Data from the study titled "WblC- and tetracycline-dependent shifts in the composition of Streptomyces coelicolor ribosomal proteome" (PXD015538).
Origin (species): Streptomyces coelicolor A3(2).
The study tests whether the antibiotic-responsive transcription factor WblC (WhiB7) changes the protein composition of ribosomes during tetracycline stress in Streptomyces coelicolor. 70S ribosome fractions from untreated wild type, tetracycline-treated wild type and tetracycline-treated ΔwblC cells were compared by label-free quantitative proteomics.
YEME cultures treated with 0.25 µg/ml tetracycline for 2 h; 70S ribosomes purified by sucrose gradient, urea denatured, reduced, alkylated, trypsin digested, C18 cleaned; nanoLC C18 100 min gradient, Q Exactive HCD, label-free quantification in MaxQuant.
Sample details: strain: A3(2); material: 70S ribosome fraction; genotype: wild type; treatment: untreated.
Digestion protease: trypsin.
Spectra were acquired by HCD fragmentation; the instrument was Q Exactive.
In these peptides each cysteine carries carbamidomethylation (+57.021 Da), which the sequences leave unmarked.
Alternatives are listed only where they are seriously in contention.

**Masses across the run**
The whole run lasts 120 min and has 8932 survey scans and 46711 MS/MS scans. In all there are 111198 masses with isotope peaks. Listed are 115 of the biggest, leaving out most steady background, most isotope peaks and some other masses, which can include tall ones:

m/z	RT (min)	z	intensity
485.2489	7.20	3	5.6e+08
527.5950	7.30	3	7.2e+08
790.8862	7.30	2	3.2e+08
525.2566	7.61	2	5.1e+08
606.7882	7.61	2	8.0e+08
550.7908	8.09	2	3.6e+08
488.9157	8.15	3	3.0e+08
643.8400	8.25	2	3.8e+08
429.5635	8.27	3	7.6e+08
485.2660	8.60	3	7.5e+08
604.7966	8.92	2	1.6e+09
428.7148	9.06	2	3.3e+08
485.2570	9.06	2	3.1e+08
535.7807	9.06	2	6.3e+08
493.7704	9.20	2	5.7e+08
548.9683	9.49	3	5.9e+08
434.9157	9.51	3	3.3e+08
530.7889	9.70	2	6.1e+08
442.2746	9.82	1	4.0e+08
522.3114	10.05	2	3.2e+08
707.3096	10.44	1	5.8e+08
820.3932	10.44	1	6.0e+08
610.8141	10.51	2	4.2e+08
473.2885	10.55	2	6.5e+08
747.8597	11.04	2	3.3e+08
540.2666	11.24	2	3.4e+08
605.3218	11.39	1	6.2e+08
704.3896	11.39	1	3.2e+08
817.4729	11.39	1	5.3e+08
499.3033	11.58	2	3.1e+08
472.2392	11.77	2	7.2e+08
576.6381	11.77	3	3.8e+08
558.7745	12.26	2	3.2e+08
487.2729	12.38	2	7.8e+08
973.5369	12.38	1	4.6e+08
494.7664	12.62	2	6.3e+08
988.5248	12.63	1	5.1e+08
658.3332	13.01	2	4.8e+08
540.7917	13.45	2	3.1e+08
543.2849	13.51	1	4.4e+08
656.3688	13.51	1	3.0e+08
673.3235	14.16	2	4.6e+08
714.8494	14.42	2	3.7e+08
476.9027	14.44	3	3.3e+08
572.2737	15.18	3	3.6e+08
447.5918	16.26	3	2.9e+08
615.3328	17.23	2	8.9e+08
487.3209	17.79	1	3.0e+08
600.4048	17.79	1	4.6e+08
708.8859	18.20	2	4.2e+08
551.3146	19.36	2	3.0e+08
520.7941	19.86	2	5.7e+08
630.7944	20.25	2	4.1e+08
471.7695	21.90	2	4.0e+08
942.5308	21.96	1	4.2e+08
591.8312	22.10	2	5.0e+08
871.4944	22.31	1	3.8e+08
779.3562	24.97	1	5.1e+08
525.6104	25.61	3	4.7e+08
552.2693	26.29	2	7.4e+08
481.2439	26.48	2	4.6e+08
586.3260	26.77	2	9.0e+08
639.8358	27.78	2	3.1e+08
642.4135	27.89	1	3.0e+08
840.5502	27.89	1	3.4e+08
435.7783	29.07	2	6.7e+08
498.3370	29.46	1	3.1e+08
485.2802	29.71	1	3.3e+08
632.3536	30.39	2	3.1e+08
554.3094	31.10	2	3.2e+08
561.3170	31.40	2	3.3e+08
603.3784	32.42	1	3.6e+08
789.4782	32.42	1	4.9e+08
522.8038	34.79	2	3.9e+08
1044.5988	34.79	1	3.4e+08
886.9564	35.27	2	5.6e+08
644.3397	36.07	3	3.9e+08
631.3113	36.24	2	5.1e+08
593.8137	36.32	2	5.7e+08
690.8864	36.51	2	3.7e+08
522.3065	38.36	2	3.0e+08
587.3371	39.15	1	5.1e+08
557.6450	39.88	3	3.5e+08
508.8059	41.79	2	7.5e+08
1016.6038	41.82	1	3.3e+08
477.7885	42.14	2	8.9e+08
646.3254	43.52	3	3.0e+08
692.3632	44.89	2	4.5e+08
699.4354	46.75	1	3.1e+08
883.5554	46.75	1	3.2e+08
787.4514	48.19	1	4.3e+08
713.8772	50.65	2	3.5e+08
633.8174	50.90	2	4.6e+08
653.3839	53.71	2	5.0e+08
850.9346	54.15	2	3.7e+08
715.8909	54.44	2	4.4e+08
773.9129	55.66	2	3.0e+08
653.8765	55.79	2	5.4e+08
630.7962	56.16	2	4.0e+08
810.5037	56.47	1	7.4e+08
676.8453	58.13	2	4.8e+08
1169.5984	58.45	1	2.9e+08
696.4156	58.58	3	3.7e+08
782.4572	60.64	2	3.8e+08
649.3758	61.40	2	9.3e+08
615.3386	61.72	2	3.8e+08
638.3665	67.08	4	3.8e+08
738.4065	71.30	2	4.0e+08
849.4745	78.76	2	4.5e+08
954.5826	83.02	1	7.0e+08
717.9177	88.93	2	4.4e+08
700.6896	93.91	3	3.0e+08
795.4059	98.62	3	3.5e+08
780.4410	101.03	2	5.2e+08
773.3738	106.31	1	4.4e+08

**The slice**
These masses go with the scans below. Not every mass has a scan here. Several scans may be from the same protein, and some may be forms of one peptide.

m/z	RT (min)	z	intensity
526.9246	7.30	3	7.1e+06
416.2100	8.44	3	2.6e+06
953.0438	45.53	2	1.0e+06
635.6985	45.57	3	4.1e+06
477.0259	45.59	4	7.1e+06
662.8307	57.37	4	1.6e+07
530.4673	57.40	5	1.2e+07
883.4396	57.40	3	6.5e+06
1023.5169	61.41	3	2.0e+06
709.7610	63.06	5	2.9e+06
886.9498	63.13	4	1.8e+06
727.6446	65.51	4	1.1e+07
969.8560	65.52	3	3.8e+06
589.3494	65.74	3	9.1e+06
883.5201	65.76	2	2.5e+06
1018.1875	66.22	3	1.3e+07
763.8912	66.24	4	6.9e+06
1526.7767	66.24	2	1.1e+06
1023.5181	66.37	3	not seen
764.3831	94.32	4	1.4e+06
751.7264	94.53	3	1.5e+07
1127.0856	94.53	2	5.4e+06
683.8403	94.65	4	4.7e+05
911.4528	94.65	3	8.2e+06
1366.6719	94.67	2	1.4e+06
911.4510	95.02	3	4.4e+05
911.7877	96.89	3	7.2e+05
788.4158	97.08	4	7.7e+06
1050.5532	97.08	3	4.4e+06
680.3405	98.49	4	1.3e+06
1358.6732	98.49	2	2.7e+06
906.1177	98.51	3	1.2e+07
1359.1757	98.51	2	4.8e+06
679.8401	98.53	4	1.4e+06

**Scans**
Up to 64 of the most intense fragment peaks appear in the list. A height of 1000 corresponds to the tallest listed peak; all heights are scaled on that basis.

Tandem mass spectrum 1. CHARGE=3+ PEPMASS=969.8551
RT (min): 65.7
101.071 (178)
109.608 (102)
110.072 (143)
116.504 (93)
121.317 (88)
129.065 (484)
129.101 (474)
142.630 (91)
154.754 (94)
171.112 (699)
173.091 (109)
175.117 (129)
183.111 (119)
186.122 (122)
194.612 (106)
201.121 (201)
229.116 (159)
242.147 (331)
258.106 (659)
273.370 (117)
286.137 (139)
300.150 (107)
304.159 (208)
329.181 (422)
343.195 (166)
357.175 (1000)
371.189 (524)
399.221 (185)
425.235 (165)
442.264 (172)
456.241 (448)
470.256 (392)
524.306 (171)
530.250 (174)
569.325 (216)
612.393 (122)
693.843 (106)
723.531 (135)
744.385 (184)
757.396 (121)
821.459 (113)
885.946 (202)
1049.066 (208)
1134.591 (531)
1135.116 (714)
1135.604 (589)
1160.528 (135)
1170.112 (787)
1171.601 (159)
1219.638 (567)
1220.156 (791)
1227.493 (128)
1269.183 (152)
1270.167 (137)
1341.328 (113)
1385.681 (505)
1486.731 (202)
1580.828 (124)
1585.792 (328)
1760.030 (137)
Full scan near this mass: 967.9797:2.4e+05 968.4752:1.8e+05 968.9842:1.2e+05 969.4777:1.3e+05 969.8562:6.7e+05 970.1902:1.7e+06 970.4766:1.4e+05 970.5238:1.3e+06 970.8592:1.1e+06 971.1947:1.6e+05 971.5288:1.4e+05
Peak assignments:
y1	175.12
y2	304.16
y4	530.25
y6	744.39
y10	1160.53
y12	1385.68
y13	1486.73
y14	1585.79
y16²⁺	885.95
y21²⁺	1134.59
y22²⁺	1170.11
y23²⁺	1219.64
y24²⁺	1269.18
b2	171.11
b3	242.15
b4	371.19
b5	470.26
b6	569.33
a4	343.20
a5	442.26
int. GAE	258.11
int. GDI	286.14
int. AEV	300.15
int. GAEV	357.18
int. AEVV	399.22
Possible peptides:
1) IGAEVVAGDILVGKVTPKGETELTPEER [0.99]
From: DNA-directed RNA polymerase subunit beta (rpoB, Q9L0L0)

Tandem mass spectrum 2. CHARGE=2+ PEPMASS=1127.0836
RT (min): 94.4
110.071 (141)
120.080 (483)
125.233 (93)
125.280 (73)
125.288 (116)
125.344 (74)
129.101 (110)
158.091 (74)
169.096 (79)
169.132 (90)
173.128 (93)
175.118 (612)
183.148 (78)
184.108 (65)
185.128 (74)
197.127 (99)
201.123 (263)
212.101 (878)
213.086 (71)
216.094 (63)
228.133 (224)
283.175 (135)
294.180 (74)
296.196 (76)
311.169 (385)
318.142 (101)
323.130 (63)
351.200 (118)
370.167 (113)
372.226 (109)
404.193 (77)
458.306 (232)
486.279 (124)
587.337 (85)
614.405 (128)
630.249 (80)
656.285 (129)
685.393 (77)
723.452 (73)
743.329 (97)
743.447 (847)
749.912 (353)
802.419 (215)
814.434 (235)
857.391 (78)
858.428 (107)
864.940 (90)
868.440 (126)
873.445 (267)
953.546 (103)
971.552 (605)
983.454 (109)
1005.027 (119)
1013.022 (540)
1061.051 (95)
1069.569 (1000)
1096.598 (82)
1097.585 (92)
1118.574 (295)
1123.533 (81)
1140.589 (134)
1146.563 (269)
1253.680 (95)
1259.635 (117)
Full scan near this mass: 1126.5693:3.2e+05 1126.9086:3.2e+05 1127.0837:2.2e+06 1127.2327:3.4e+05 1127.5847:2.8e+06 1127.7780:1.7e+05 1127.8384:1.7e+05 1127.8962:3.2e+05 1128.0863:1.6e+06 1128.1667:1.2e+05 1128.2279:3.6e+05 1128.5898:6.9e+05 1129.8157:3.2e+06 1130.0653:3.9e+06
Peak assignments:
y1	175.12
y4	458.31
y5	614.41
y6	743.45
y8	971.55
y12²⁺	685.39
y13²⁺	749.91
y14²⁺	814.43
y18²⁺	1013.02
y19²⁺	1069.57
b9	983.45
y1-NH3	158.09
y8-H2O	953.55
y10-NH3	1140.59
y11-NH3	1253.68
y19-NH3²⁺	1061.05
a2	201.12
prec-NH3²⁺	1118.57
int. PN-CO	184.11
int. LA	185.13
int. PN	212.10
int. PNV	311.17
int. PNVSEE	656.29
Possible peptides:
1) DIPNVSEEVLADLDERGIIR [0.99]
From: DNA-directed RNA polymerase subunit beta (rpoB, Q9L0L0)

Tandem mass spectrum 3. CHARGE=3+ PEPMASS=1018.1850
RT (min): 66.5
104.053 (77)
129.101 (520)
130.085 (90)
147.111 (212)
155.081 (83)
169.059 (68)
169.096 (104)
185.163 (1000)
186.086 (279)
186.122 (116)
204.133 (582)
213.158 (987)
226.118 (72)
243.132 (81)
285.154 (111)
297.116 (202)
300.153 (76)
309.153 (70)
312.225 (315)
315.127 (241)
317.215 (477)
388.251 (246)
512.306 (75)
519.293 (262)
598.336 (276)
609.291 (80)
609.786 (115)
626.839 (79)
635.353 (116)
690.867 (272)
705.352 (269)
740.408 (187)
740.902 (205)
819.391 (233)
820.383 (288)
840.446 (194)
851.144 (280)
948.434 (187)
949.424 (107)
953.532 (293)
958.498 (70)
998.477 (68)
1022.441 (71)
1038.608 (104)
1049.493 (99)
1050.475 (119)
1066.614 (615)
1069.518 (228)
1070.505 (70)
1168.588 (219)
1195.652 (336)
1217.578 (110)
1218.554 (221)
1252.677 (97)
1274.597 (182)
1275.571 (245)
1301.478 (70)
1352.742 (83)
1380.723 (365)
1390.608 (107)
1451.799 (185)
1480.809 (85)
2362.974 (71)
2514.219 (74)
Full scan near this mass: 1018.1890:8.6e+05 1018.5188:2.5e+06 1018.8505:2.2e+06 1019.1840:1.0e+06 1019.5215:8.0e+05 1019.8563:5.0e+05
Peak assignments:
y1	147.11
y2	204.13
y3	317.22
y4	388.25
y5	519.29
y7	705.35
y8	819.39
y9	948.43
y10	1049.49
y12	1217.58
y12²⁺	609.29
y13	1274.60
b2	213.16
b3	312.23
b5	512.31
b8	840.45
b9	953.53
b10	1066.61
b11	1195.65
b11²⁺	598.34
b12	1252.68
b12²⁺	626.84
b13	1380.72
b13²⁺	690.87
b14²⁺	740.41
y1-H2O	129.10
y1-NH3	130.09
y2-H2O	186.12
b19-NH3²⁺	958.50
a2	185.16
a13	1352.74
int. GP	155.08
int. PA	169.10
int. GQ	186.09
int. GPA	226.12
int. IE	243.13
int. GQV	285.15
int. EGQ-H2O	297.12
int. VAE	300.15
int. EGQ	315.13
imm(M)	104.05
b14²⁺ iso1	740.90
Possible peptides:
1) VIVAEGDRIIEGQVLADGPATENGEMALGK [0.99]
From: DNA-directed RNA polymerase subunit beta (rpoB, Q9L0L0)

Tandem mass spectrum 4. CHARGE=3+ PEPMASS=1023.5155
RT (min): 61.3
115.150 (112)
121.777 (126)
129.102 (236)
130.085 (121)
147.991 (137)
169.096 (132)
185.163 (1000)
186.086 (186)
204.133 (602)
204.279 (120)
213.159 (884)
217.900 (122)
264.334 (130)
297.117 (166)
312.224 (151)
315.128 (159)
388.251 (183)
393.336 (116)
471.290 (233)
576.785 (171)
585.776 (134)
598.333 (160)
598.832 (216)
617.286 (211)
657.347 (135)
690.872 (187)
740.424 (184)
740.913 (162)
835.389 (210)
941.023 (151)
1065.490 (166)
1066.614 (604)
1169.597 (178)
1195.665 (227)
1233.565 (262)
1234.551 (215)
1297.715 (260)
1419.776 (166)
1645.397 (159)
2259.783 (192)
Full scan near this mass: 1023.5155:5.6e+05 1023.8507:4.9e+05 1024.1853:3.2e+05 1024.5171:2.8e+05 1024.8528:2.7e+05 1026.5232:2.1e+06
Compared with scan 3, this peptide measures about 15.99 Da heavier. Shared peaks include scan 3's b2, b3, b10, b11, b11²⁺, b13²⁺, y2 and y4. Moved by the same mass, divided by the ion's charge: that scan's y8 to 835.39, y10 to 1065.49, y12 to 1233.57, y12²⁺ to 617.29.
Peak assignments:
y2	204.13
y4	388.25
y8	835.39
y10	1065.49
y12	1233.57
y12²⁺	617.29
b2	213.16
b3	312.22
b10	1066.61
b11	1195.67
b11²⁺	598.33
b13²⁺	690.87
y1-H2O	129.10
y1-NH3	130.09
y5-CH4SO	471.29
y7-CH4SO	657.35
a2	185.16
int. PA	169.10
int. GQ	186.09
int. EGQ-H2O	297.12
int. EGQ	315.13
b11²⁺ iso1	598.83
Possible peptides:
1) VIVAEGDRIIEGQVLADGPATENGEM(+15.99)ALGK [0.90]
From: DNA-directed RNA polymerase subunit beta (rpoB, Q9L0L0)

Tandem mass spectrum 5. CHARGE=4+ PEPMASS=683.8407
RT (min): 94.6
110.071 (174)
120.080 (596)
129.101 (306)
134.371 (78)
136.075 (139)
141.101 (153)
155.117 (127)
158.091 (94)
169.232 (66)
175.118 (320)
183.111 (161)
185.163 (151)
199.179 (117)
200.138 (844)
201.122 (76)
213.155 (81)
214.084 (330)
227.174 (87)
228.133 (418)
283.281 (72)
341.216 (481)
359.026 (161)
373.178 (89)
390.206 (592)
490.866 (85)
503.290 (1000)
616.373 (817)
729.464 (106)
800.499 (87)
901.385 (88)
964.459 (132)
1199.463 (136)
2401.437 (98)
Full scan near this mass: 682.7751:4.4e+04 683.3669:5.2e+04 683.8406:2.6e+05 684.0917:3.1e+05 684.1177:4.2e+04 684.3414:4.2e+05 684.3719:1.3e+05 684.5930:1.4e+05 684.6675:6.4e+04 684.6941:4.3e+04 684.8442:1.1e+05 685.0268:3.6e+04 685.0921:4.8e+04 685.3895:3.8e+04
Peak assignments:
y1	175.12
y3	390.21
y4	503.29
y5	616.37
y6	729.46
y7	800.50
y16²⁺	964.46
b2	228.13
b3	341.22
y1-NH3	158.09
y3-NH3	373.18
a2	200.14
int. LS-H2O	183.11
int. LL-CO	199.18
int. LS	201.12
int. LL	227.17
imm(H)	110.07
imm(F)	120.08
imm(Y)	136.08
Possible peptides:
1) NLLVAFM(+15.99)PWEGHNYEDAIILSQR [0.90]
From: DNA-directed RNA polymerase subunit beta (rpoB, Q9L0L0)

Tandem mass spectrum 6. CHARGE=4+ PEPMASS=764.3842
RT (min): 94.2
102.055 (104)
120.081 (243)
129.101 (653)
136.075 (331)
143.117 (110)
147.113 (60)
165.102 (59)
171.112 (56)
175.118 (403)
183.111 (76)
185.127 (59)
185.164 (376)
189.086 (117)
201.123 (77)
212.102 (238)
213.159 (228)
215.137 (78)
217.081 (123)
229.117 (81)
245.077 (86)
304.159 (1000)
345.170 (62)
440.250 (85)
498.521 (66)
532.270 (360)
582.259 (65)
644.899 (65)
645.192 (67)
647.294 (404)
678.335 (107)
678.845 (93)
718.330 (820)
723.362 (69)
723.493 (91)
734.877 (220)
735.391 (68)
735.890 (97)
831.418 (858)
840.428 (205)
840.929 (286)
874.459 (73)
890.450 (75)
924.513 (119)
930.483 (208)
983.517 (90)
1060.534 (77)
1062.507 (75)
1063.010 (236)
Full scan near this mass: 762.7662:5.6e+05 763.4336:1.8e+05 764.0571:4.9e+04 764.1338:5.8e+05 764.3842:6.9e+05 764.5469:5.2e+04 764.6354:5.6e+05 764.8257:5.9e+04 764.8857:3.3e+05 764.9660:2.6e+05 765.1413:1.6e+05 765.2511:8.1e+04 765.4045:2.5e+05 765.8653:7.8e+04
Peak assignments:
y1	175.12
y2	304.16
y4	532.27
y5	647.29
y6	718.33
y7	831.42
y8	930.48
b2	217.08
b3	345.17
b9	983.52
b12²⁺	678.34
b13²⁺	734.88
b15²⁺	840.43
b19²⁺	1062.51
y15-H2O²⁺	840.93
b4-H2O	440.25
b7-H2O	723.36
a2	189.09
int. LG-CO	143.12
int. LG	171.11
int. LA	185.13
int. VL-CO	185.16
int. DI-CO	201.12
int. PN	212.10
int. VL	213.16
int. IT	215.14
int. DI	229.12
int. DE	245.08
imm(E)	102.06
b19²⁺ iso1	1063.01
Possible peptides:
1) DTKLGPEEITRDIPNVSEEVLADLDER picked at isotope +1 [0.80]
2) DTKLGPEEITRDIPN(+0.98)VSEEVLADLDER [0.20]
From: DNA-directed RNA polymerase subunit beta (rpoB, Q9L0L0)

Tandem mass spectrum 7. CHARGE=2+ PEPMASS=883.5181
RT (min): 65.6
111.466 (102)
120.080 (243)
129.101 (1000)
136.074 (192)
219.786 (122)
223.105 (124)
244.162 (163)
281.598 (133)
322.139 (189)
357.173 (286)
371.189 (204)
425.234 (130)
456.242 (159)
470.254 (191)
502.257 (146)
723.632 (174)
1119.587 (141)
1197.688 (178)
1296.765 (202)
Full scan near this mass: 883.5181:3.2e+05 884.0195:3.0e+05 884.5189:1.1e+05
Against scan 1, this peptide measures about 1141.52 Da lighter. Recurring here: that scan's b4 and b5. Shifted by that mass: scan 1's y12 to 244.16 (y2 here).
Peak assignments:
y2	244.16
y13	1296.77
b4	371.19
b5	470.25
y1-H2O	129.10
Possible peptides:
1) IGAEVVAGDILVGKVTPK [0.60]
From: DNA-directed RNA polymerase subunit beta (rpoB, Q9L0L0), if the peptide is right

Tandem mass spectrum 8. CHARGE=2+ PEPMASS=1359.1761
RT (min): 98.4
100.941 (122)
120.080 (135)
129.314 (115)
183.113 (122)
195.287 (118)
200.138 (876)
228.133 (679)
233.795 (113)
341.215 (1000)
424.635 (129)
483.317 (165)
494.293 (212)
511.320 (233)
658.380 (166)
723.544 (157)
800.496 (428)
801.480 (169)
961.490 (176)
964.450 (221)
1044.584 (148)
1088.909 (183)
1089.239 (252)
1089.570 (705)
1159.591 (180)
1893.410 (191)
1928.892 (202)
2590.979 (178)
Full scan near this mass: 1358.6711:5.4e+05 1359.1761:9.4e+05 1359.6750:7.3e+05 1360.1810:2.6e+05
Peak assignments:
y7	800.50
y9	1044.58
y16²⁺	964.45
b2	228.13
b3	341.22
b5	511.32
b6	658.38
b5-NH3	494.29
a2	200.14
imm(F)	120.08
Possible peptides:
1) NLLVAFMPWEGHNYEDAIILSQR picked at isotope +1 [0.85]
From: DNA-directed RNA polymerase subunit beta (rpoB, Q9L0L0)

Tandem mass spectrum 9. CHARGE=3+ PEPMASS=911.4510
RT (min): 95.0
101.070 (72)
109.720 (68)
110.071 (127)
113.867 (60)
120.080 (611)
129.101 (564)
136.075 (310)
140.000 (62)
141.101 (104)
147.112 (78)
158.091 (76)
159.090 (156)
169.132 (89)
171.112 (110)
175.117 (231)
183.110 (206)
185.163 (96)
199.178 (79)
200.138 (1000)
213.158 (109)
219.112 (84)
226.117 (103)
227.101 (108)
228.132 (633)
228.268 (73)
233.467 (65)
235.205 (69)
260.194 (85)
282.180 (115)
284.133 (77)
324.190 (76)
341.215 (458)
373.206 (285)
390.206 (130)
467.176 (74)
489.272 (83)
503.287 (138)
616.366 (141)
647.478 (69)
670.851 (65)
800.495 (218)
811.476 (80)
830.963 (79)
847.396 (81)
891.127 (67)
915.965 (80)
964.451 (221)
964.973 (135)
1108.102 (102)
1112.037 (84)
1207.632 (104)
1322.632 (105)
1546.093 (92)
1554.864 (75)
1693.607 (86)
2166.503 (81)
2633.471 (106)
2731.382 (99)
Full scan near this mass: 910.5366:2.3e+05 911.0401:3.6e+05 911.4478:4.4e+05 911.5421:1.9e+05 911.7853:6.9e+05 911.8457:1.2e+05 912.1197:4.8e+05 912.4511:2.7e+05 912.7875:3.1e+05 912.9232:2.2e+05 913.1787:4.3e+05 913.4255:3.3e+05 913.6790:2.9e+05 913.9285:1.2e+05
Same neutral mass as scan 5, at another charge and at about the same time. Shared peaks include scan 5's b2, b3, y1, y3, y4, y5, y7 and y16²⁺.
Peak assignments:
y1	175.12
y3	390.21
y4	503.29
y5	616.37
y7	800.50
y10	1207.63
y16²⁺	964.45
b2	228.13
b3	341.22
y1-NH3	158.09
b3-NH3	324.19
a2	200.14
int. VA	171.11
int. LV-CO	185.16
int. LV	213.16
int. AF	219.11
imm(Q)	101.07
imm(H)	110.07
imm(F)	120.08
imm(Y)	136.08
imm(W)	159.09
Possible peptides:
1) NLLVAFM(+15.99)PWEGHNYEDAIILSQR [0.90]
From: DNA-directed RNA polymerase subunit beta (rpoB, Q9L0L0)

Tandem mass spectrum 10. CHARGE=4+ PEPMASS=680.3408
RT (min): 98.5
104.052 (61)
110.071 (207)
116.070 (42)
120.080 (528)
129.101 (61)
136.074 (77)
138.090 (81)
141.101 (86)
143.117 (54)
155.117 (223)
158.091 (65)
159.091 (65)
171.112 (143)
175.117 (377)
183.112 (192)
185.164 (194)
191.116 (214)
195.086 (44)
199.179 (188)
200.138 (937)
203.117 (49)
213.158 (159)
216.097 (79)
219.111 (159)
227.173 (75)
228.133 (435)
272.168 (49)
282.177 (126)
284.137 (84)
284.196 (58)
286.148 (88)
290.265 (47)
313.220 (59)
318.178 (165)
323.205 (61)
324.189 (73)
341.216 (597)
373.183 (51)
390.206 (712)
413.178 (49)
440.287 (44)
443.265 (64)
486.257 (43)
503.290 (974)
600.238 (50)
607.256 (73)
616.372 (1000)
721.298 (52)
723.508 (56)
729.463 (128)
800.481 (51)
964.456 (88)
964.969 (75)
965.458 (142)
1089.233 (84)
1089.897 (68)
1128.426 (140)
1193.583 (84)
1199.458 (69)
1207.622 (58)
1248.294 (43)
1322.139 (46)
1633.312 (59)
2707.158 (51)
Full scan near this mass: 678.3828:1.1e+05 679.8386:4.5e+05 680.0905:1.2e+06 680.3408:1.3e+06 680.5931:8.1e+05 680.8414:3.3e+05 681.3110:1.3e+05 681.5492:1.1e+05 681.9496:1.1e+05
Peak assignments:
y1	175.12
y3	390.21
y4	503.29
y5	616.37
y6	729.46
y10	1207.62
y16²⁺	964.46
b2	228.13
b3	341.22
b4	440.29
y1-NH3	158.09
y2-NH3	286.15
y3-NH3	373.18
b3-H2O	323.21
b3-NH3	324.19
a2	200.14
a3	313.22
int. VA-CO	143.12
int. VA	171.11
int. LV-CO	185.16
int. AF-CO	191.12
int. GH	195.09
int. LL-CO	199.18
int. LV	213.16
int. SQ	216.10
int. AF	219.11
int. LL	227.17
int. PW	284.14
int. LVA	284.20
int. VAF	318.18
int. PWE	413.18
int. PWEGH	607.26
int. PWEGHN	721.30
imm(M)	104.05
imm(H)	110.07
imm(F)	120.08
imm(Y)	136.07
imm(W)	159.09
Possible peptides:
1) NLLVAFMPWEGHNYEDAIILSQR picked at isotope +2 [0.85]
From: DNA-directed RNA polymerase subunit beta (rpoB, Q9L0L0)

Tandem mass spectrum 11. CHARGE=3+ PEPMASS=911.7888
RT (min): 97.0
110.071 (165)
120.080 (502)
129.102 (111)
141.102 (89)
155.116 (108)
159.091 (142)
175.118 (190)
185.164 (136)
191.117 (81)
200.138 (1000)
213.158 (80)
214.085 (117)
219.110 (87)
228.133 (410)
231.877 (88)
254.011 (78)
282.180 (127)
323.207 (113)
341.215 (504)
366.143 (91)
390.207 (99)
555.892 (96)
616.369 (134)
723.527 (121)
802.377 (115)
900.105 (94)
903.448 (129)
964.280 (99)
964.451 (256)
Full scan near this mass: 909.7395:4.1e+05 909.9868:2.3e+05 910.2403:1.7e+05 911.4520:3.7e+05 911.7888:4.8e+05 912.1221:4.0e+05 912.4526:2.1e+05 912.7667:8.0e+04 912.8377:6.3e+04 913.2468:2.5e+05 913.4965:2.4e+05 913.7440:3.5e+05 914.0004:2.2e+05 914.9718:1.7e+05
Peak assignments:
y1	175.12
y3	390.21
y5	616.37
y16²⁺	964.45
b2	228.13
b3	341.22
b3-H2O	323.21
a2	200.14
int. LV-CO	185.16
int. AF-CO	191.12
int. LV	213.16
int. AF	219.11
int. AFM(+15.99)	366.14
imm(H)	110.07
imm(F)	120.08
imm(W)	159.09
Possible peptides:
1) NLLVAFM(+15.99)PWEGHNYEDAIILSQR picked at isotope +1 [0.80]
From: DNA-directed RNA polymerase subunit beta (rpoB, Q9L0L0), if the peptide is right

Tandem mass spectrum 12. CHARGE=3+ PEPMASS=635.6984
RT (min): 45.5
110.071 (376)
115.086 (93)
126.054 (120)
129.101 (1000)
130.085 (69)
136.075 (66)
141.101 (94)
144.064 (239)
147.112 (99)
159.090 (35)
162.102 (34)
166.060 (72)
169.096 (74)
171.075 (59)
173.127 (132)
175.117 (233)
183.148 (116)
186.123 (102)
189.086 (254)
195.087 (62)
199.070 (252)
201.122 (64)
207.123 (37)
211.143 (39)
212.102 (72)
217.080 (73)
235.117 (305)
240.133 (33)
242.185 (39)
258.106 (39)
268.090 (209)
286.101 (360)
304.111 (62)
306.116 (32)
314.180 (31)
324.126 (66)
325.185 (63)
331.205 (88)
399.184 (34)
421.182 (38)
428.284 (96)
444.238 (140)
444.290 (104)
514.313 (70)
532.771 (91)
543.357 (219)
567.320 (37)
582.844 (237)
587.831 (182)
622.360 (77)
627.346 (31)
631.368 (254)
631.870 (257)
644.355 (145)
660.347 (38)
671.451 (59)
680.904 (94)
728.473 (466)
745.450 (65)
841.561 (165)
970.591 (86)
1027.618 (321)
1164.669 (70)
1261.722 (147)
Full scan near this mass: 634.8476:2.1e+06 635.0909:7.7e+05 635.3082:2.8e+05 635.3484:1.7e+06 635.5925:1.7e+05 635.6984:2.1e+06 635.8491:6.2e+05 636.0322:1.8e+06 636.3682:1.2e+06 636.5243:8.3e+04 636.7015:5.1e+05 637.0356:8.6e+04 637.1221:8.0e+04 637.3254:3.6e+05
Peak assignments:
y1	175.12
y3	331.21
y4	444.29
y5	543.36
y6	671.45
y7	728.47
y8	841.56
y9	970.59
y10	1027.62
y10²⁺	514.31
y11	1164.67
y11²⁺	582.84
y12	1261.72
y12²⁺	631.37
y13²⁺	680.90
b2	217.08
b3	304.11
b6	644.36
b10²⁺	532.77
y3-NH3	314.18
y12-H2O²⁺	622.36
b2-H2O	199.07
b3-H2O	286.10
b4-H2O	399.18
a2	189.09
int. SL-CO	173.13
int. GK	186.12
int. HG	195.09
int. SL	201.12
int. PH-CO	207.12
int. PH	235.12
int. LK	242.19
int. HGE-H2O	306.12
int. HGE	324.13
int. PHGE	421.18
int. SLKV	428.28
imm(H)	110.07
y12²⁺ iso1	631.87
Possible peptides:
1) DTSLKVPHGEIGKVIGVR [0.99]
From: DNA-directed RNA polymerase subunit beta (rpoB, Q9L0L0)

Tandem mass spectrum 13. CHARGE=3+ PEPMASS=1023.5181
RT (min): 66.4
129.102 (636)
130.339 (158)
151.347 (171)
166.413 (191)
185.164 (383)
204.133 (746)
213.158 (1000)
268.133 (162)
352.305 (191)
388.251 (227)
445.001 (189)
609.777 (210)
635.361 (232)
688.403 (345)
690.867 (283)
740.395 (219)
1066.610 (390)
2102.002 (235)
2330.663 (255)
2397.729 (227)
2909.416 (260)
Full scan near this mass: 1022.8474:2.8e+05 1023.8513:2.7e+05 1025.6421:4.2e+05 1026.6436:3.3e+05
The same precursor as scan 4, but 5 min later. Shared peaks include that scan's b2, b10, b13²⁺, y2 and y4.
Peak assignments:
y2	204.13
y4	388.25
b2	213.16
b10	1066.61
b13²⁺	690.87
b14²⁺	740.40
y1-H2O	129.10
a2	185.16
Possible peptides:
1) VIVAEGDRIIEGQVLADGPATENGEM(+15.99)ALGK [0.60]
From: DNA-directed RNA polymerase subunit beta (rpoB, Q9L0L0), if the peptide is right

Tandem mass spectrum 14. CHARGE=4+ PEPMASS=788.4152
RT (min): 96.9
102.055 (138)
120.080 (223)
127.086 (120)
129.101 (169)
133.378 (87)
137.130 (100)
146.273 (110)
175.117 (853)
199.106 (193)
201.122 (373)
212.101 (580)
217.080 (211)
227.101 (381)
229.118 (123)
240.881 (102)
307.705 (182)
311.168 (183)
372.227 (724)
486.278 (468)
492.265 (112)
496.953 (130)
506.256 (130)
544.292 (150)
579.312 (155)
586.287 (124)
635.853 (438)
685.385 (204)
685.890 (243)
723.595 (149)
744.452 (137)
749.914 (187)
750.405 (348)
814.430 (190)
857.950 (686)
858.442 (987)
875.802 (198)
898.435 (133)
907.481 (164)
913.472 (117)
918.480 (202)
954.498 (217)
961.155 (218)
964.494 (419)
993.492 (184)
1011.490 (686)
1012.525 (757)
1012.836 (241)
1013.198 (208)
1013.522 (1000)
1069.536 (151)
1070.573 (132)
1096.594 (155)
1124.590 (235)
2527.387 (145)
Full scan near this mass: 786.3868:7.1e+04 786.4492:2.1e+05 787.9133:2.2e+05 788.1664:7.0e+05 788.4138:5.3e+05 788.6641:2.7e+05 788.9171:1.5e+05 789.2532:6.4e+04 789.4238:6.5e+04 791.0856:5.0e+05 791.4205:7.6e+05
Peak assignments:
y1	175.12
y5²⁺	307.71
y6²⁺	372.23
y8²⁺	486.28
y10²⁺	579.31
y11²⁺	635.85
y12²⁺	685.39
y13²⁺	749.91
y14²⁺	814.43
y15²⁺	857.95
y16²⁺	907.48
y17²⁺	964.49
y25³⁺	961.16
y27³⁺	1012.53
b9	1011.49
b9²⁺	506.26
b10	1124.59
b26³⁺	954.50
y9-NH3	1069.54
b9-H2O	993.49
a10	1096.59
int. PE-CO	199.11
int. DI-CO	201.12
int. PN	212.10
int. SE	217.08
int. PE	227.10
int. DI	229.12
int. PNV	311.17
imm(E)	102.06
y12²⁺ iso1	685.89
Possible peptides:
1) LGPEEITRDIPNVSEEVLADLDERGIIR picked at isotope +2 [0.95]
From: DNA-directed RNA polymerase subunit beta (rpoB, Q9L0L0)

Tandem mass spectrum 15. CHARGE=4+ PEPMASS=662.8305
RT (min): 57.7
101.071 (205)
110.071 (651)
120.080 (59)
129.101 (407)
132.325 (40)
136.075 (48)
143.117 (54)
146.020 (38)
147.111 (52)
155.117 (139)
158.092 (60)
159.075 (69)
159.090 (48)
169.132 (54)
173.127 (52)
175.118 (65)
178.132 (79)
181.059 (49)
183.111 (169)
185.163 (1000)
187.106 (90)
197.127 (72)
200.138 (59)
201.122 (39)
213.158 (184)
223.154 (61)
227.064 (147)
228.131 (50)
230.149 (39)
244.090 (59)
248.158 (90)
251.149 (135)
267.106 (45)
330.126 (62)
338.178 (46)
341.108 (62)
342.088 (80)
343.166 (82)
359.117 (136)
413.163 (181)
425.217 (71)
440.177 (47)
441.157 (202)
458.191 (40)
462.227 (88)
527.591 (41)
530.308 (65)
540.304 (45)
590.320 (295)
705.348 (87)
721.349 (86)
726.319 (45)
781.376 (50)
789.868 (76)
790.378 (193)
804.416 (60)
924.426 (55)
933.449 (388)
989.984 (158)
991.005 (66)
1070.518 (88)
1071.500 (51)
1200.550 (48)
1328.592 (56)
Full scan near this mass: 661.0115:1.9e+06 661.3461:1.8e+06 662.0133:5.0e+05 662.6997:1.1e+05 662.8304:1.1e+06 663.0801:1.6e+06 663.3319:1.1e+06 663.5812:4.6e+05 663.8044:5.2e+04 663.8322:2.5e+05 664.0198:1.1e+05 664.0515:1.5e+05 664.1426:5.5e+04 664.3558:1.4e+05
Peak assignments:
y1	147.11
y2	248.16
y5	590.32
y6	705.35
y7	804.42
y8	933.45
y9	1070.52
y11	1328.59
y12²⁺	721.35
y13²⁺	789.87
y17²⁺	989.98
b2	213.16
y1-H2O	129.10
y2-H2O	230.15
y16-H2O²⁺	924.43
b14-NH3²⁺	781.38
a2	185.16
int. LS-CO	173.13
int. LS-H2O	183.11
int. VQ-CO	200.14
int. LS	201.12
int. IH-CO	223.15
int. VQ	228.13
int. QD	244.09
int. IH	251.15
int. EH	267.11
int. DDV	330.13
int. SIH	338.18
int. QDD	359.12
imm(Q)	101.07
imm(H)	110.07
Possible peptides:
1) LVQDDVLSSIHIEEHEVDARDTK [0.99]
From: DNA-directed RNA polymerase subunit beta (rpoB, Q9L0L0)

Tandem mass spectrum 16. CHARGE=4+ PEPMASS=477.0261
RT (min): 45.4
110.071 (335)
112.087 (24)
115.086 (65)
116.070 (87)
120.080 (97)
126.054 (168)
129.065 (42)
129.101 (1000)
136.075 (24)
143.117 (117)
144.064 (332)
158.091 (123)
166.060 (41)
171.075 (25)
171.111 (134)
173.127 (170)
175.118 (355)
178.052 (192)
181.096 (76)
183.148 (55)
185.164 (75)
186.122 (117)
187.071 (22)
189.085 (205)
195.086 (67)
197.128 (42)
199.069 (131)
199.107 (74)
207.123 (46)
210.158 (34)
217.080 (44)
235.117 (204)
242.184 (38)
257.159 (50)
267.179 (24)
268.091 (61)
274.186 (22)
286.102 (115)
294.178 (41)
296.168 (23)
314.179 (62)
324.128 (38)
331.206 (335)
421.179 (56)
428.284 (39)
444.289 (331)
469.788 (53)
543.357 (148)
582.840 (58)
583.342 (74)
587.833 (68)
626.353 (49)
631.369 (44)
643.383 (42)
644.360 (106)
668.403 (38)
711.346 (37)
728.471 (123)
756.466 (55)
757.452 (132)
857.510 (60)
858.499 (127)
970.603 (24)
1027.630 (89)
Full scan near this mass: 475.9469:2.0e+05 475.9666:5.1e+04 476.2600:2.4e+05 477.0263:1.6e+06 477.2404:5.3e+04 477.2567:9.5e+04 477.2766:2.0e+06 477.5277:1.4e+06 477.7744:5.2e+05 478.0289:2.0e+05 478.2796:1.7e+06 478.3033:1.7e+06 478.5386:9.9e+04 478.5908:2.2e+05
The same neutral mass as scan 12, at another charge and at about the same time. Recurring here: that scan's y3, y4, y5, y7, y9, y10, y11²⁺ and y12²⁺.
Peak assignments:
y1	175.12
y2	274.19
y3	331.21
y4	444.29
y5	543.36
y7	728.47
y9	970.60
y10	1027.63
y11²⁺	582.84
y12²⁺	631.37
b2	217.08
b6	644.36
y1-NH3	158.09
y2-NH3	257.16
y3-NH3	314.18
b2-H2O	199.07
b3-H2O	286.10
b6-H2O	626.35
a2	189.09
int. HGE	324.13
int. PHGE	421.18
int. SLKV	428.28
imm(H)	110.07
imm(R-NH3)	112.09
y11²⁺ iso1	583.34
Possible peptides:
1) DTSLKVPHGEIGKVIGVR [0.99]
From: DNA-directed RNA polymerase subunit beta (rpoB, Q9L0L0)

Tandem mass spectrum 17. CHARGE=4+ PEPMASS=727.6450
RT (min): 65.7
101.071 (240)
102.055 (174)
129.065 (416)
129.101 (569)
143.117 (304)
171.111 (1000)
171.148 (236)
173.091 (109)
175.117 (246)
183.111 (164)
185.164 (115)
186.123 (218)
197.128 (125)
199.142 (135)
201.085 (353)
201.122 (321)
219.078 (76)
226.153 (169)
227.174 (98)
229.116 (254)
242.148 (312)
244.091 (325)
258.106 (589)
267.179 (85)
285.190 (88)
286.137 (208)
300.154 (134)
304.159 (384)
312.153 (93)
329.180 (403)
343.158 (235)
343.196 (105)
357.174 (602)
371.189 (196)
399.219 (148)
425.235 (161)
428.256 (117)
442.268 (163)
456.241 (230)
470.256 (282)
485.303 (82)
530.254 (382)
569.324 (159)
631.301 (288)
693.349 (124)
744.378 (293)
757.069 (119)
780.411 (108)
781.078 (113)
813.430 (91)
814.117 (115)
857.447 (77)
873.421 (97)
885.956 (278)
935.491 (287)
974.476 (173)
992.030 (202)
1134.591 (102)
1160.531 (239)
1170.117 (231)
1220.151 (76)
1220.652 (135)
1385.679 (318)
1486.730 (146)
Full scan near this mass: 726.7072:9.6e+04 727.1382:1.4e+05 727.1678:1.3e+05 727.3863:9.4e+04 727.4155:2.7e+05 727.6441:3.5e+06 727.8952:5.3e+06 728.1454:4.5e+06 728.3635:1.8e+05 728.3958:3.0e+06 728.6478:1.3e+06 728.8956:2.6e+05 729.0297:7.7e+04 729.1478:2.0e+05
The same neutral mass as scan 1, in a different charge state and at about the same time. Shared peaks include that scan's y4, y6, y10, y12, y13, y16²⁺, y21²⁺ and y22²⁺.
Peak assignments:
y1	175.12
y2	304.16
y4	530.25
y5	631.30
y6	744.38
y7	873.42
y8	974.48
y10	1160.53
y12	1385.68
y12²⁺	693.35
y13	1486.73
y15²⁺	857.45
y16²⁺	885.96
y17²⁺	935.49
y18²⁺	992.03
y21²⁺	1134.59
y22²⁺	1170.12
y22³⁺	780.41
y23³⁺	813.43
b2	171.11
b3	242.15
b4	371.19
b5	470.26
b6	569.32
a2	143.12
a4	343.20
int. GA-CO	101.07
int. GA	129.07
int. VV-CO	171.15
int. AE-CO	173.09
int. VT-H2O	183.11
int. GK	186.12
int. VV	199.14
int. AE	201.09
int. VT	201.12
int. PK	226.15
int. IL	227.17
int. EV	229.12
int. AGD	244.09
int. GAE	258.11
int. VGK	285.19
int. GDI	286.14
int. AEV	300.15
int. VAGD	343.16
int. GAEV	357.17
int. AEVV	399.22
imm(E)	102.06
Possible peptides:
1) IGAEVVAGDILVGKVTPKGETELTPEER [0.99]
From: DNA-directed RNA polymerase subunit beta (rpoB, Q9L0L0)

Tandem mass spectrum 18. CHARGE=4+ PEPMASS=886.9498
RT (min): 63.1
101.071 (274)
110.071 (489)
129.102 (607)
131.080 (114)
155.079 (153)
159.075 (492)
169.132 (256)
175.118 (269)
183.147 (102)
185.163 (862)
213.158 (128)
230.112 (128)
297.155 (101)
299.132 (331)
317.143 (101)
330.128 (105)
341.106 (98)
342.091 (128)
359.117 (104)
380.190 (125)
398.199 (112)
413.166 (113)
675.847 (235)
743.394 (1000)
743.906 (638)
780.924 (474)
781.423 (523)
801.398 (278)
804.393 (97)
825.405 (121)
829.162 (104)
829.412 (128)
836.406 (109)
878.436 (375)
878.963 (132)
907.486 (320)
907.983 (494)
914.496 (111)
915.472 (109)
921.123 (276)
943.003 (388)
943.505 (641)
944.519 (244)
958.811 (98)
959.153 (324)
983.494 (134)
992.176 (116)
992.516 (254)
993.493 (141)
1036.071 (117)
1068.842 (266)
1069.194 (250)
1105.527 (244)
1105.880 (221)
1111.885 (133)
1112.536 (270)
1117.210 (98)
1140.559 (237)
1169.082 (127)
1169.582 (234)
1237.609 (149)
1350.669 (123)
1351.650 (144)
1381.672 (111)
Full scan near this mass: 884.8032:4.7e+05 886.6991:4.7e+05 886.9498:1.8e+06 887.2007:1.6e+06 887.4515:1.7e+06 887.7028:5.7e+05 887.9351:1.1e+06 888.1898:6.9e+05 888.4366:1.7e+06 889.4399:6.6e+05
Peak assignments:
y1	175.12
y7	801.40
y8	914.50
y13²⁺	743.39
y17²⁺	983.49
y19²⁺	1112.54
y20²⁺	1169.08
y21²⁺	1237.61
y21³⁺	825.41
y24³⁺	921.12
y25³⁺	958.81
b2	213.16
a2	185.16
int. DDV	330.13
int. QDD	359.12
int. HIE	380.19
int. GPEE	413.17
imm(Q)	101.07
imm(H)	110.07
y25³⁺ iso1	959.15
y20²⁺ iso1	1169.58
Possible peptides:
1) LVQDDVLSSIHIEEHEVDARDTKLGPEEITR picked at isotope +1 [0.90]
From: DNA-directed RNA polymerase subunit beta (rpoB, Q9L0L0)

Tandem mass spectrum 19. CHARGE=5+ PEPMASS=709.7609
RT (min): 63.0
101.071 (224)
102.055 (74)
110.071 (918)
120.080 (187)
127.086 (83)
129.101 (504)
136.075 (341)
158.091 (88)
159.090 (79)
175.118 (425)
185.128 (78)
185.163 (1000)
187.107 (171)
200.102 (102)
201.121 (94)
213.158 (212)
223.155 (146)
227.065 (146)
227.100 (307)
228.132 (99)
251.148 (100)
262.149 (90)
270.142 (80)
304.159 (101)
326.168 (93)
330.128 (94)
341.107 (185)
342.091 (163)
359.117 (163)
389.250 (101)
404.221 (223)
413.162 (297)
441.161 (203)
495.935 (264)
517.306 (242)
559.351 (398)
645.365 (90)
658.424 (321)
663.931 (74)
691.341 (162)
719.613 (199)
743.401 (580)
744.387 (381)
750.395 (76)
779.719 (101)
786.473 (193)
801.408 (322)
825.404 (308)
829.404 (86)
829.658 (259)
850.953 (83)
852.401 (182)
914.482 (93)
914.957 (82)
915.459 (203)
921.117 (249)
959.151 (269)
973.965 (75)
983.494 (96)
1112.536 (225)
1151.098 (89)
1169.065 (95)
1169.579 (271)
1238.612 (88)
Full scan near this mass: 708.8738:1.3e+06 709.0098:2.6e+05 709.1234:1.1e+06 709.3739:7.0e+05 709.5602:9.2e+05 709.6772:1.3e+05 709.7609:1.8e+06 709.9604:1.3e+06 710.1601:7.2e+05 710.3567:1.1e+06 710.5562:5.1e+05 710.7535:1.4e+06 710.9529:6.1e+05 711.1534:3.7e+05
Peak assignments:
y1	175.12
y3	389.25
y6	744.39
y7	801.41
y8	914.48
y13²⁺	743.40
y13³⁺	495.94
y16²⁺	914.96
y17²⁺	983.49
y19²⁺	1112.54
y20²⁺	1169.07
y20³⁺	779.72
y21³⁺	825.40
y24³⁺	921.12
b2	213.16
y1-NH3	158.09
a2	185.16
int. LS	201.12
int. IH-CO	223.16
int. PE	227.10
int. VQ	228.13
int. IH	251.15
int. DDV	330.13
int. QDD	359.12
int. GPEE	413.16
imm(Q)	101.07
imm(E)	102.06
imm(H)	110.07
y16²⁺ iso1	915.46
Possible peptides:
1) LVQDDVLSSIHIEEHEVDARDTKLGPEEITR picked at isotope +1 [0.90]
From: DNA-directed RNA polymerase subunit beta (rpoB, Q9L0L0)

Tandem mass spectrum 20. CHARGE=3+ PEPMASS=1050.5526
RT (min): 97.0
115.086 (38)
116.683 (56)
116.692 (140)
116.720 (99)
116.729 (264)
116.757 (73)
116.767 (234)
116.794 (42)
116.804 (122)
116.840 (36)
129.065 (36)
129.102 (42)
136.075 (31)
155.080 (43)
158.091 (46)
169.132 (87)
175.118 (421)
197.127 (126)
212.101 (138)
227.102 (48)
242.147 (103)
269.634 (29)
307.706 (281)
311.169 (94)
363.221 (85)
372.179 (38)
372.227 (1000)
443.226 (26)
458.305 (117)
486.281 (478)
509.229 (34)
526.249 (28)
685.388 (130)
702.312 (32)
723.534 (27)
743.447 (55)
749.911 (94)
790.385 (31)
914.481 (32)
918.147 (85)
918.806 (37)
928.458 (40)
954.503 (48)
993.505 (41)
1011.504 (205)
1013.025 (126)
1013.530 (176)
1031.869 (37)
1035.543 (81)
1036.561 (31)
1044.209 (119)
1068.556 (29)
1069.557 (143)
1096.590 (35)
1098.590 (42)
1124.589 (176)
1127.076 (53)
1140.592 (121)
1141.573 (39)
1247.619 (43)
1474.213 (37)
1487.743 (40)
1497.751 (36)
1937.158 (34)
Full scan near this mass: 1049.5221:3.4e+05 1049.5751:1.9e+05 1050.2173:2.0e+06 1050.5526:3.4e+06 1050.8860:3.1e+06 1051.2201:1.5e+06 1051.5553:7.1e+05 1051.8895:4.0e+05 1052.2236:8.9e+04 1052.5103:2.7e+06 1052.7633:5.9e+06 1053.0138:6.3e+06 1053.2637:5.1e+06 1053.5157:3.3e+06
Peak assignments:
y1	175.12
y4	458.31
y5²⁺	307.71
y6	743.45
y6²⁺	372.23
y8²⁺	486.28
y12²⁺	685.39
y13²⁺	749.91
y18²⁺	1013.03
y20²⁺	1127.08
y26³⁺	993.51
b5	526.25
b9	1011.50
b10	1124.59
y1-NH3	158.09
y6-H2O²⁺	363.22
y10-NH3	1140.59
a10	1096.59
prec-H2O³⁺	1044.21
int. GP	155.08
int. PN	212.10
int. PE	227.10
int. PNV	311.17
y18²⁺ iso1	1013.53
Possible peptides:
1) LGPEEITRDIPNVSEEVLADLDERGIIR picked at isotope +1 [0.90]
From: DNA-directed RNA polymerase subunit beta (rpoB, Q9L0L0)

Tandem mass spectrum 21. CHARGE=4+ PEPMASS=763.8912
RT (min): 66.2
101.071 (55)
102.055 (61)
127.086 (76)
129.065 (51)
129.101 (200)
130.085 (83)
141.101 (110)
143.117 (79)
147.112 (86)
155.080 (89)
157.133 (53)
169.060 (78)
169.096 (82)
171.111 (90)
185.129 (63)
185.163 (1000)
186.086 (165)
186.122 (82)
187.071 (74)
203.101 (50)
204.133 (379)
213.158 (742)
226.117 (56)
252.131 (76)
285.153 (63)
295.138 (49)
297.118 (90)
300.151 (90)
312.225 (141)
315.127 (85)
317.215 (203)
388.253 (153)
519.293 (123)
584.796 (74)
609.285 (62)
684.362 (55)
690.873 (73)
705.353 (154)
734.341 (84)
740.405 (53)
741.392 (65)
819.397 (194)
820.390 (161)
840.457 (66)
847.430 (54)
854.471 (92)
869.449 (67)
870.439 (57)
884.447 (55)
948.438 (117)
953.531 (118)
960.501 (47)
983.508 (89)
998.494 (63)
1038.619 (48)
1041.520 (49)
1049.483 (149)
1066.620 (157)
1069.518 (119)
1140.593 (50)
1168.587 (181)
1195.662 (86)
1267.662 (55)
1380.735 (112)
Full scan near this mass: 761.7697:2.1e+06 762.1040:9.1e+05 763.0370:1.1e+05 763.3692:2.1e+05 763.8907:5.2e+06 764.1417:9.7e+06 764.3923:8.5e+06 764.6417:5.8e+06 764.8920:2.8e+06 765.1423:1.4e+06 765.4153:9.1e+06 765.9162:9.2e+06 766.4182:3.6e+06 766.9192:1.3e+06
Same neutral mass as scan 3, in a different charge state and at about the same time. Recurring here: scan 3's y3, y4, y5, y7, y8, y9, y10 and y12²⁺.
Peak assignments:
y1	147.11
y2	204.13
y3	317.22
y4	388.25
y5	519.29
y7	705.35
y8	819.40
y9	948.44
y10	1049.48
y12²⁺	609.29
b2	213.16
b3	312.23
b8	840.46
b9	953.53
b10	1066.62
b11	1195.66
b13	1380.74
b13²⁺	690.87
b14²⁺	740.41
y1-H2O	129.10
y1-NH3	130.09
y2-H2O	186.12
a2	185.16
a10	1038.62
int. GP-CO	127.09
int. PA-CO	141.10
int. VA-CO	143.12
int. GP	155.08
int. LA-CO	157.13
int. EG-H2O	169.06
int. PA	169.10
int. VA	171.11
int. LA	185.13
int. GQ	186.09
int. EG	187.07
int. GPA	226.12
int. GQV	285.15
int. EGQ-H2O	297.12
int. VAE	300.15
int. EGQ	315.13
imm(Q)	101.07
imm(E)	102.06
Possible peptides:
1) VIVAEGDRIIEGQVLADGPATENGEMALGK [0.99]
From: DNA-directed RNA polymerase subunit beta (rpoB, Q9L0L0)

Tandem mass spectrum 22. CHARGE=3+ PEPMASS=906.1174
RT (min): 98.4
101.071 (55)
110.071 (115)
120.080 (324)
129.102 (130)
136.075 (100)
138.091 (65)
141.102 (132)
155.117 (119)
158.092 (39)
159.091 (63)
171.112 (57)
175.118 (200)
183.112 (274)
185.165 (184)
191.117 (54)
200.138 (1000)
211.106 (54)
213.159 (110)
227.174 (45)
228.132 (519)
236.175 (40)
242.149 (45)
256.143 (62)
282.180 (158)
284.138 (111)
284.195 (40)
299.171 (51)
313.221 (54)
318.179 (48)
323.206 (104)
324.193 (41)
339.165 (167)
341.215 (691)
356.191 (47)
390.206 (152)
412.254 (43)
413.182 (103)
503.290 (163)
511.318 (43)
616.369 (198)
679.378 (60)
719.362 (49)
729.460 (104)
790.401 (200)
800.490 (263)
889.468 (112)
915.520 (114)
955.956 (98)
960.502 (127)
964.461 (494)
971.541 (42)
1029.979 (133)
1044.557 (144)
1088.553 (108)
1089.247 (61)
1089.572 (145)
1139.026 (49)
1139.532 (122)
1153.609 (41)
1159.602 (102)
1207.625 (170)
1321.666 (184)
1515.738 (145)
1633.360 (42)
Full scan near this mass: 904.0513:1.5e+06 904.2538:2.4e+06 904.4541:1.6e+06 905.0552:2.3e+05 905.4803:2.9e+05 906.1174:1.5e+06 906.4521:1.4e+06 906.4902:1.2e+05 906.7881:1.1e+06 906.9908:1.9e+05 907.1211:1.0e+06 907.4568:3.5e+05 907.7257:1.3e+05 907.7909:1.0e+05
Against scan 9, this peptide measures about 16.00 Da lighter. The peaks in common include that scan's b3, y1, y3, y4, y5, y7, y10 and y16²⁺.
Peak assignments:
y1	175.12
y3	390.21
y4	503.29
y5	616.37
y6	729.46
y7	800.49
y8	915.52
y9	1044.56
y10	1207.63
y11	1321.67
y13	1515.74
y16²⁺	964.46
y17²⁺	1029.98
y19²⁺	1139.03
b2	228.13
b3	341.22
b5	511.32
y1-NH3	158.09
y16-NH3²⁺	955.96
b2-NH3	211.11
b3-H2O	323.21
b3-NH3	324.19
a2	200.14
a3	313.22
int. VA	171.11
int. LV-CO	185.17
int. LV	213.16
int. LL	227.17
int. PW-CO	256.14
int. PW	284.14
int. LVA	284.20
int. VAF	318.18
int. PWE	413.18
imm(Q)	101.07
imm(H)	110.07
imm(F)	120.08
imm(Y)	136.08
imm(W)	159.09
y19²⁺ iso1	1139.53
Possible peptides:
1) NLLVAFMPWEGHNYEDAIILSQR [0.99]
From: DNA-directed RNA polymerase subunit beta (rpoB, Q9L0L0)

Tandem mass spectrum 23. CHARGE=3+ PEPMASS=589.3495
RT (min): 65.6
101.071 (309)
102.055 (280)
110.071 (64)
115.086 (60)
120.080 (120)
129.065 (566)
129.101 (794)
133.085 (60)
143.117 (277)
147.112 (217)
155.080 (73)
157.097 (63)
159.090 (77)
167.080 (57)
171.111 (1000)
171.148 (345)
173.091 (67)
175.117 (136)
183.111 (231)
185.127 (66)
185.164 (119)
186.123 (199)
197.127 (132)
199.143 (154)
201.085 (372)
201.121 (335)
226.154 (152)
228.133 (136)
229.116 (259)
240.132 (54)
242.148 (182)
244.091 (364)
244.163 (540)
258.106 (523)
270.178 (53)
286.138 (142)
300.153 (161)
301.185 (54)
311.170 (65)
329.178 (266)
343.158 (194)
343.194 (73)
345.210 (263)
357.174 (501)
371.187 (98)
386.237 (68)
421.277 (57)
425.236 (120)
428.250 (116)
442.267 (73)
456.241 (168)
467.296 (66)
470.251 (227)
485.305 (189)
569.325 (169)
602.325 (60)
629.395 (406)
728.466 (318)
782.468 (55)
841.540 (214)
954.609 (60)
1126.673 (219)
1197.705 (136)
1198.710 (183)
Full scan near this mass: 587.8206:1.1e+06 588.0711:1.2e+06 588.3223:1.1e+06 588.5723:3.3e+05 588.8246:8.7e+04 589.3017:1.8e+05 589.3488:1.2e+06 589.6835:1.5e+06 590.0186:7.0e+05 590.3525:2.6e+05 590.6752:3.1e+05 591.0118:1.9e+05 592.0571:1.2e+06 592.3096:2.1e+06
Relative to scan 1, the neutral mass is about 1141.52 Da lighter. Shared peaks include scan 1's b2, b3, b4 and b6. Shifted by that mass: scan 1's y12 to 244.16 (y2 here), y13 to 345.21 (y3 here).
Peak assignments:
y1	147.11
y2	244.16
y3	345.21
y6	629.40
y7	728.47
y8	841.54
y8²⁺	421.28
y11	1126.67
y12	1197.71
b2	171.11
b3	242.15
b4	371.19
b6	569.33
y1-H2O	129.10
y2-H2O	226.15
a2	143.12
a4	343.19
int. VAG	228.13
int. AGD	244.09
int. GAE	258.11
int. VVA	270.18
int. GDI	286.14
int. AEV	300.15
int. VAGD	343.16
int. GAEV	357.17
int. GKVT	386.24
imm(E)	102.06
y12 iso1	1198.71
Possible peptides:
1) IGAEVVAGDILVGKVTPK [0.99]
From: DNA-directed RNA polymerase subunit beta (rpoB, Q9L0L0)

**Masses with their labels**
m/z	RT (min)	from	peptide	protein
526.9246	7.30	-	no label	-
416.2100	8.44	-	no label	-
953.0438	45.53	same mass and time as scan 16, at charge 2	DTSLKVPHGEIGKVIGVR	rpoB
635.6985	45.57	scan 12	DTSLKVPHGEIGKVIGVR	rpoB
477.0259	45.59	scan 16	DTSLKVPHGEIGKVIGVR	rpoB
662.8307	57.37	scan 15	LVQDDVLSSIHIEEHEVDARDTK	rpoB
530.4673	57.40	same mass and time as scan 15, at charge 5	LVQDDVLSSIHIEEHEVDARDTK	rpoB
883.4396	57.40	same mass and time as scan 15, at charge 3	LVQDDVLSSIHIEEHEVDARDTK	rpoB
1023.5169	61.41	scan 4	VIVAEGDRIIEGQVLADGPATENGEM(+15.99)ALGK	rpoB
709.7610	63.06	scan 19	LVQDDVLSSIHIEEHEVDARDTKLGPEEITR picked at isotope +1	rpoB
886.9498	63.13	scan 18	LVQDDVLSSIHIEEHEVDARDTKLGPEEITR picked at isotope +1	rpoB
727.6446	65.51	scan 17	IGAEVVAGDILVGKVTPKGETELTPEER	rpoB
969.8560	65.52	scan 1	IGAEVVAGDILVGKVTPKGETELTPEER	rpoB
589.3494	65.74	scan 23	IGAEVVAGDILVGKVTPK	rpoB
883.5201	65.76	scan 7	IGAEVVAGDILVGKVTPK (uncertain)	rpoB, if the peptide is right
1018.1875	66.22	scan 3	VIVAEGDRIIEGQVLADGPATENGEMALGK	rpoB
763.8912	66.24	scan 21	VIVAEGDRIIEGQVLADGPATENGEMALGK	rpoB
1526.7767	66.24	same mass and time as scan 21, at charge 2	VIVAEGDRIIEGQVLADGPATENGEMALGK	rpoB
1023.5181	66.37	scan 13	VIVAEGDRIIEGQVLADGPATENGEM(+15.99)ALGK (uncertain)	rpoB, if the peptide is right
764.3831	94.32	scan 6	DTKLGPEEITRDIPNVSEEVLADLDER picked at isotope +1 (uncertain)	rpoB
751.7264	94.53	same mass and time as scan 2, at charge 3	DIPNVSEEVLADLDERGIIR	rpoB
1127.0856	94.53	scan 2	DIPNVSEEVLADLDERGIIR	rpoB
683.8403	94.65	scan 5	NLLVAFM(+15.99)PWEGHNYEDAIILSQR	rpoB
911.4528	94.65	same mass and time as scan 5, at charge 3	NLLVAFM(+15.99)PWEGHNYEDAIILSQR	rpoB
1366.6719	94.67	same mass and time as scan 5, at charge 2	NLLVAFM(+15.99)PWEGHNYEDAIILSQR	rpoB
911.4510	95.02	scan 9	NLLVAFM(+15.99)PWEGHNYEDAIILSQR	rpoB
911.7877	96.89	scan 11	NLLVAFM(+15.99)PWEGHNYEDAIILSQR picked at isotope +1 (uncertain)	rpoB, if the peptide is right
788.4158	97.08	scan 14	LGPEEITRDIPNVSEEVLADLDERGIIR picked at isotope +2	rpoB
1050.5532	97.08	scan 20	LGPEEITRDIPNVSEEVLADLDERGIIR picked at isotope +1	rpoB
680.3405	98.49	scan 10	NLLVAFMPWEGHNYEDAIILSQR picked at isotope +2	rpoB
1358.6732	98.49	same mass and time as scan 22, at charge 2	NLLVAFMPWEGHNYEDAIILSQR	rpoB
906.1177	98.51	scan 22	NLLVAFMPWEGHNYEDAIILSQR	rpoB
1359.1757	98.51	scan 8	NLLVAFMPWEGHNYEDAIILSQR picked at isotope +1	rpoB
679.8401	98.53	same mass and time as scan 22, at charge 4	NLLVAFMPWEGHNYEDAIILSQR	rpoB

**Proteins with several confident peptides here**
- Scans 1, 2, 3, 4, 5, 6, 8, 9, 10, 12, 14, 15, 16, 17, 18, 19, 20, 21, 22 and 23: 10 peptides of DNA-directed RNA polymerase subunit beta (rpoB, Q9L0L0). These scans cover residues 674-805 and 820-837 of its 1161 residues. Scans 7, 11 and 13 may belong here too.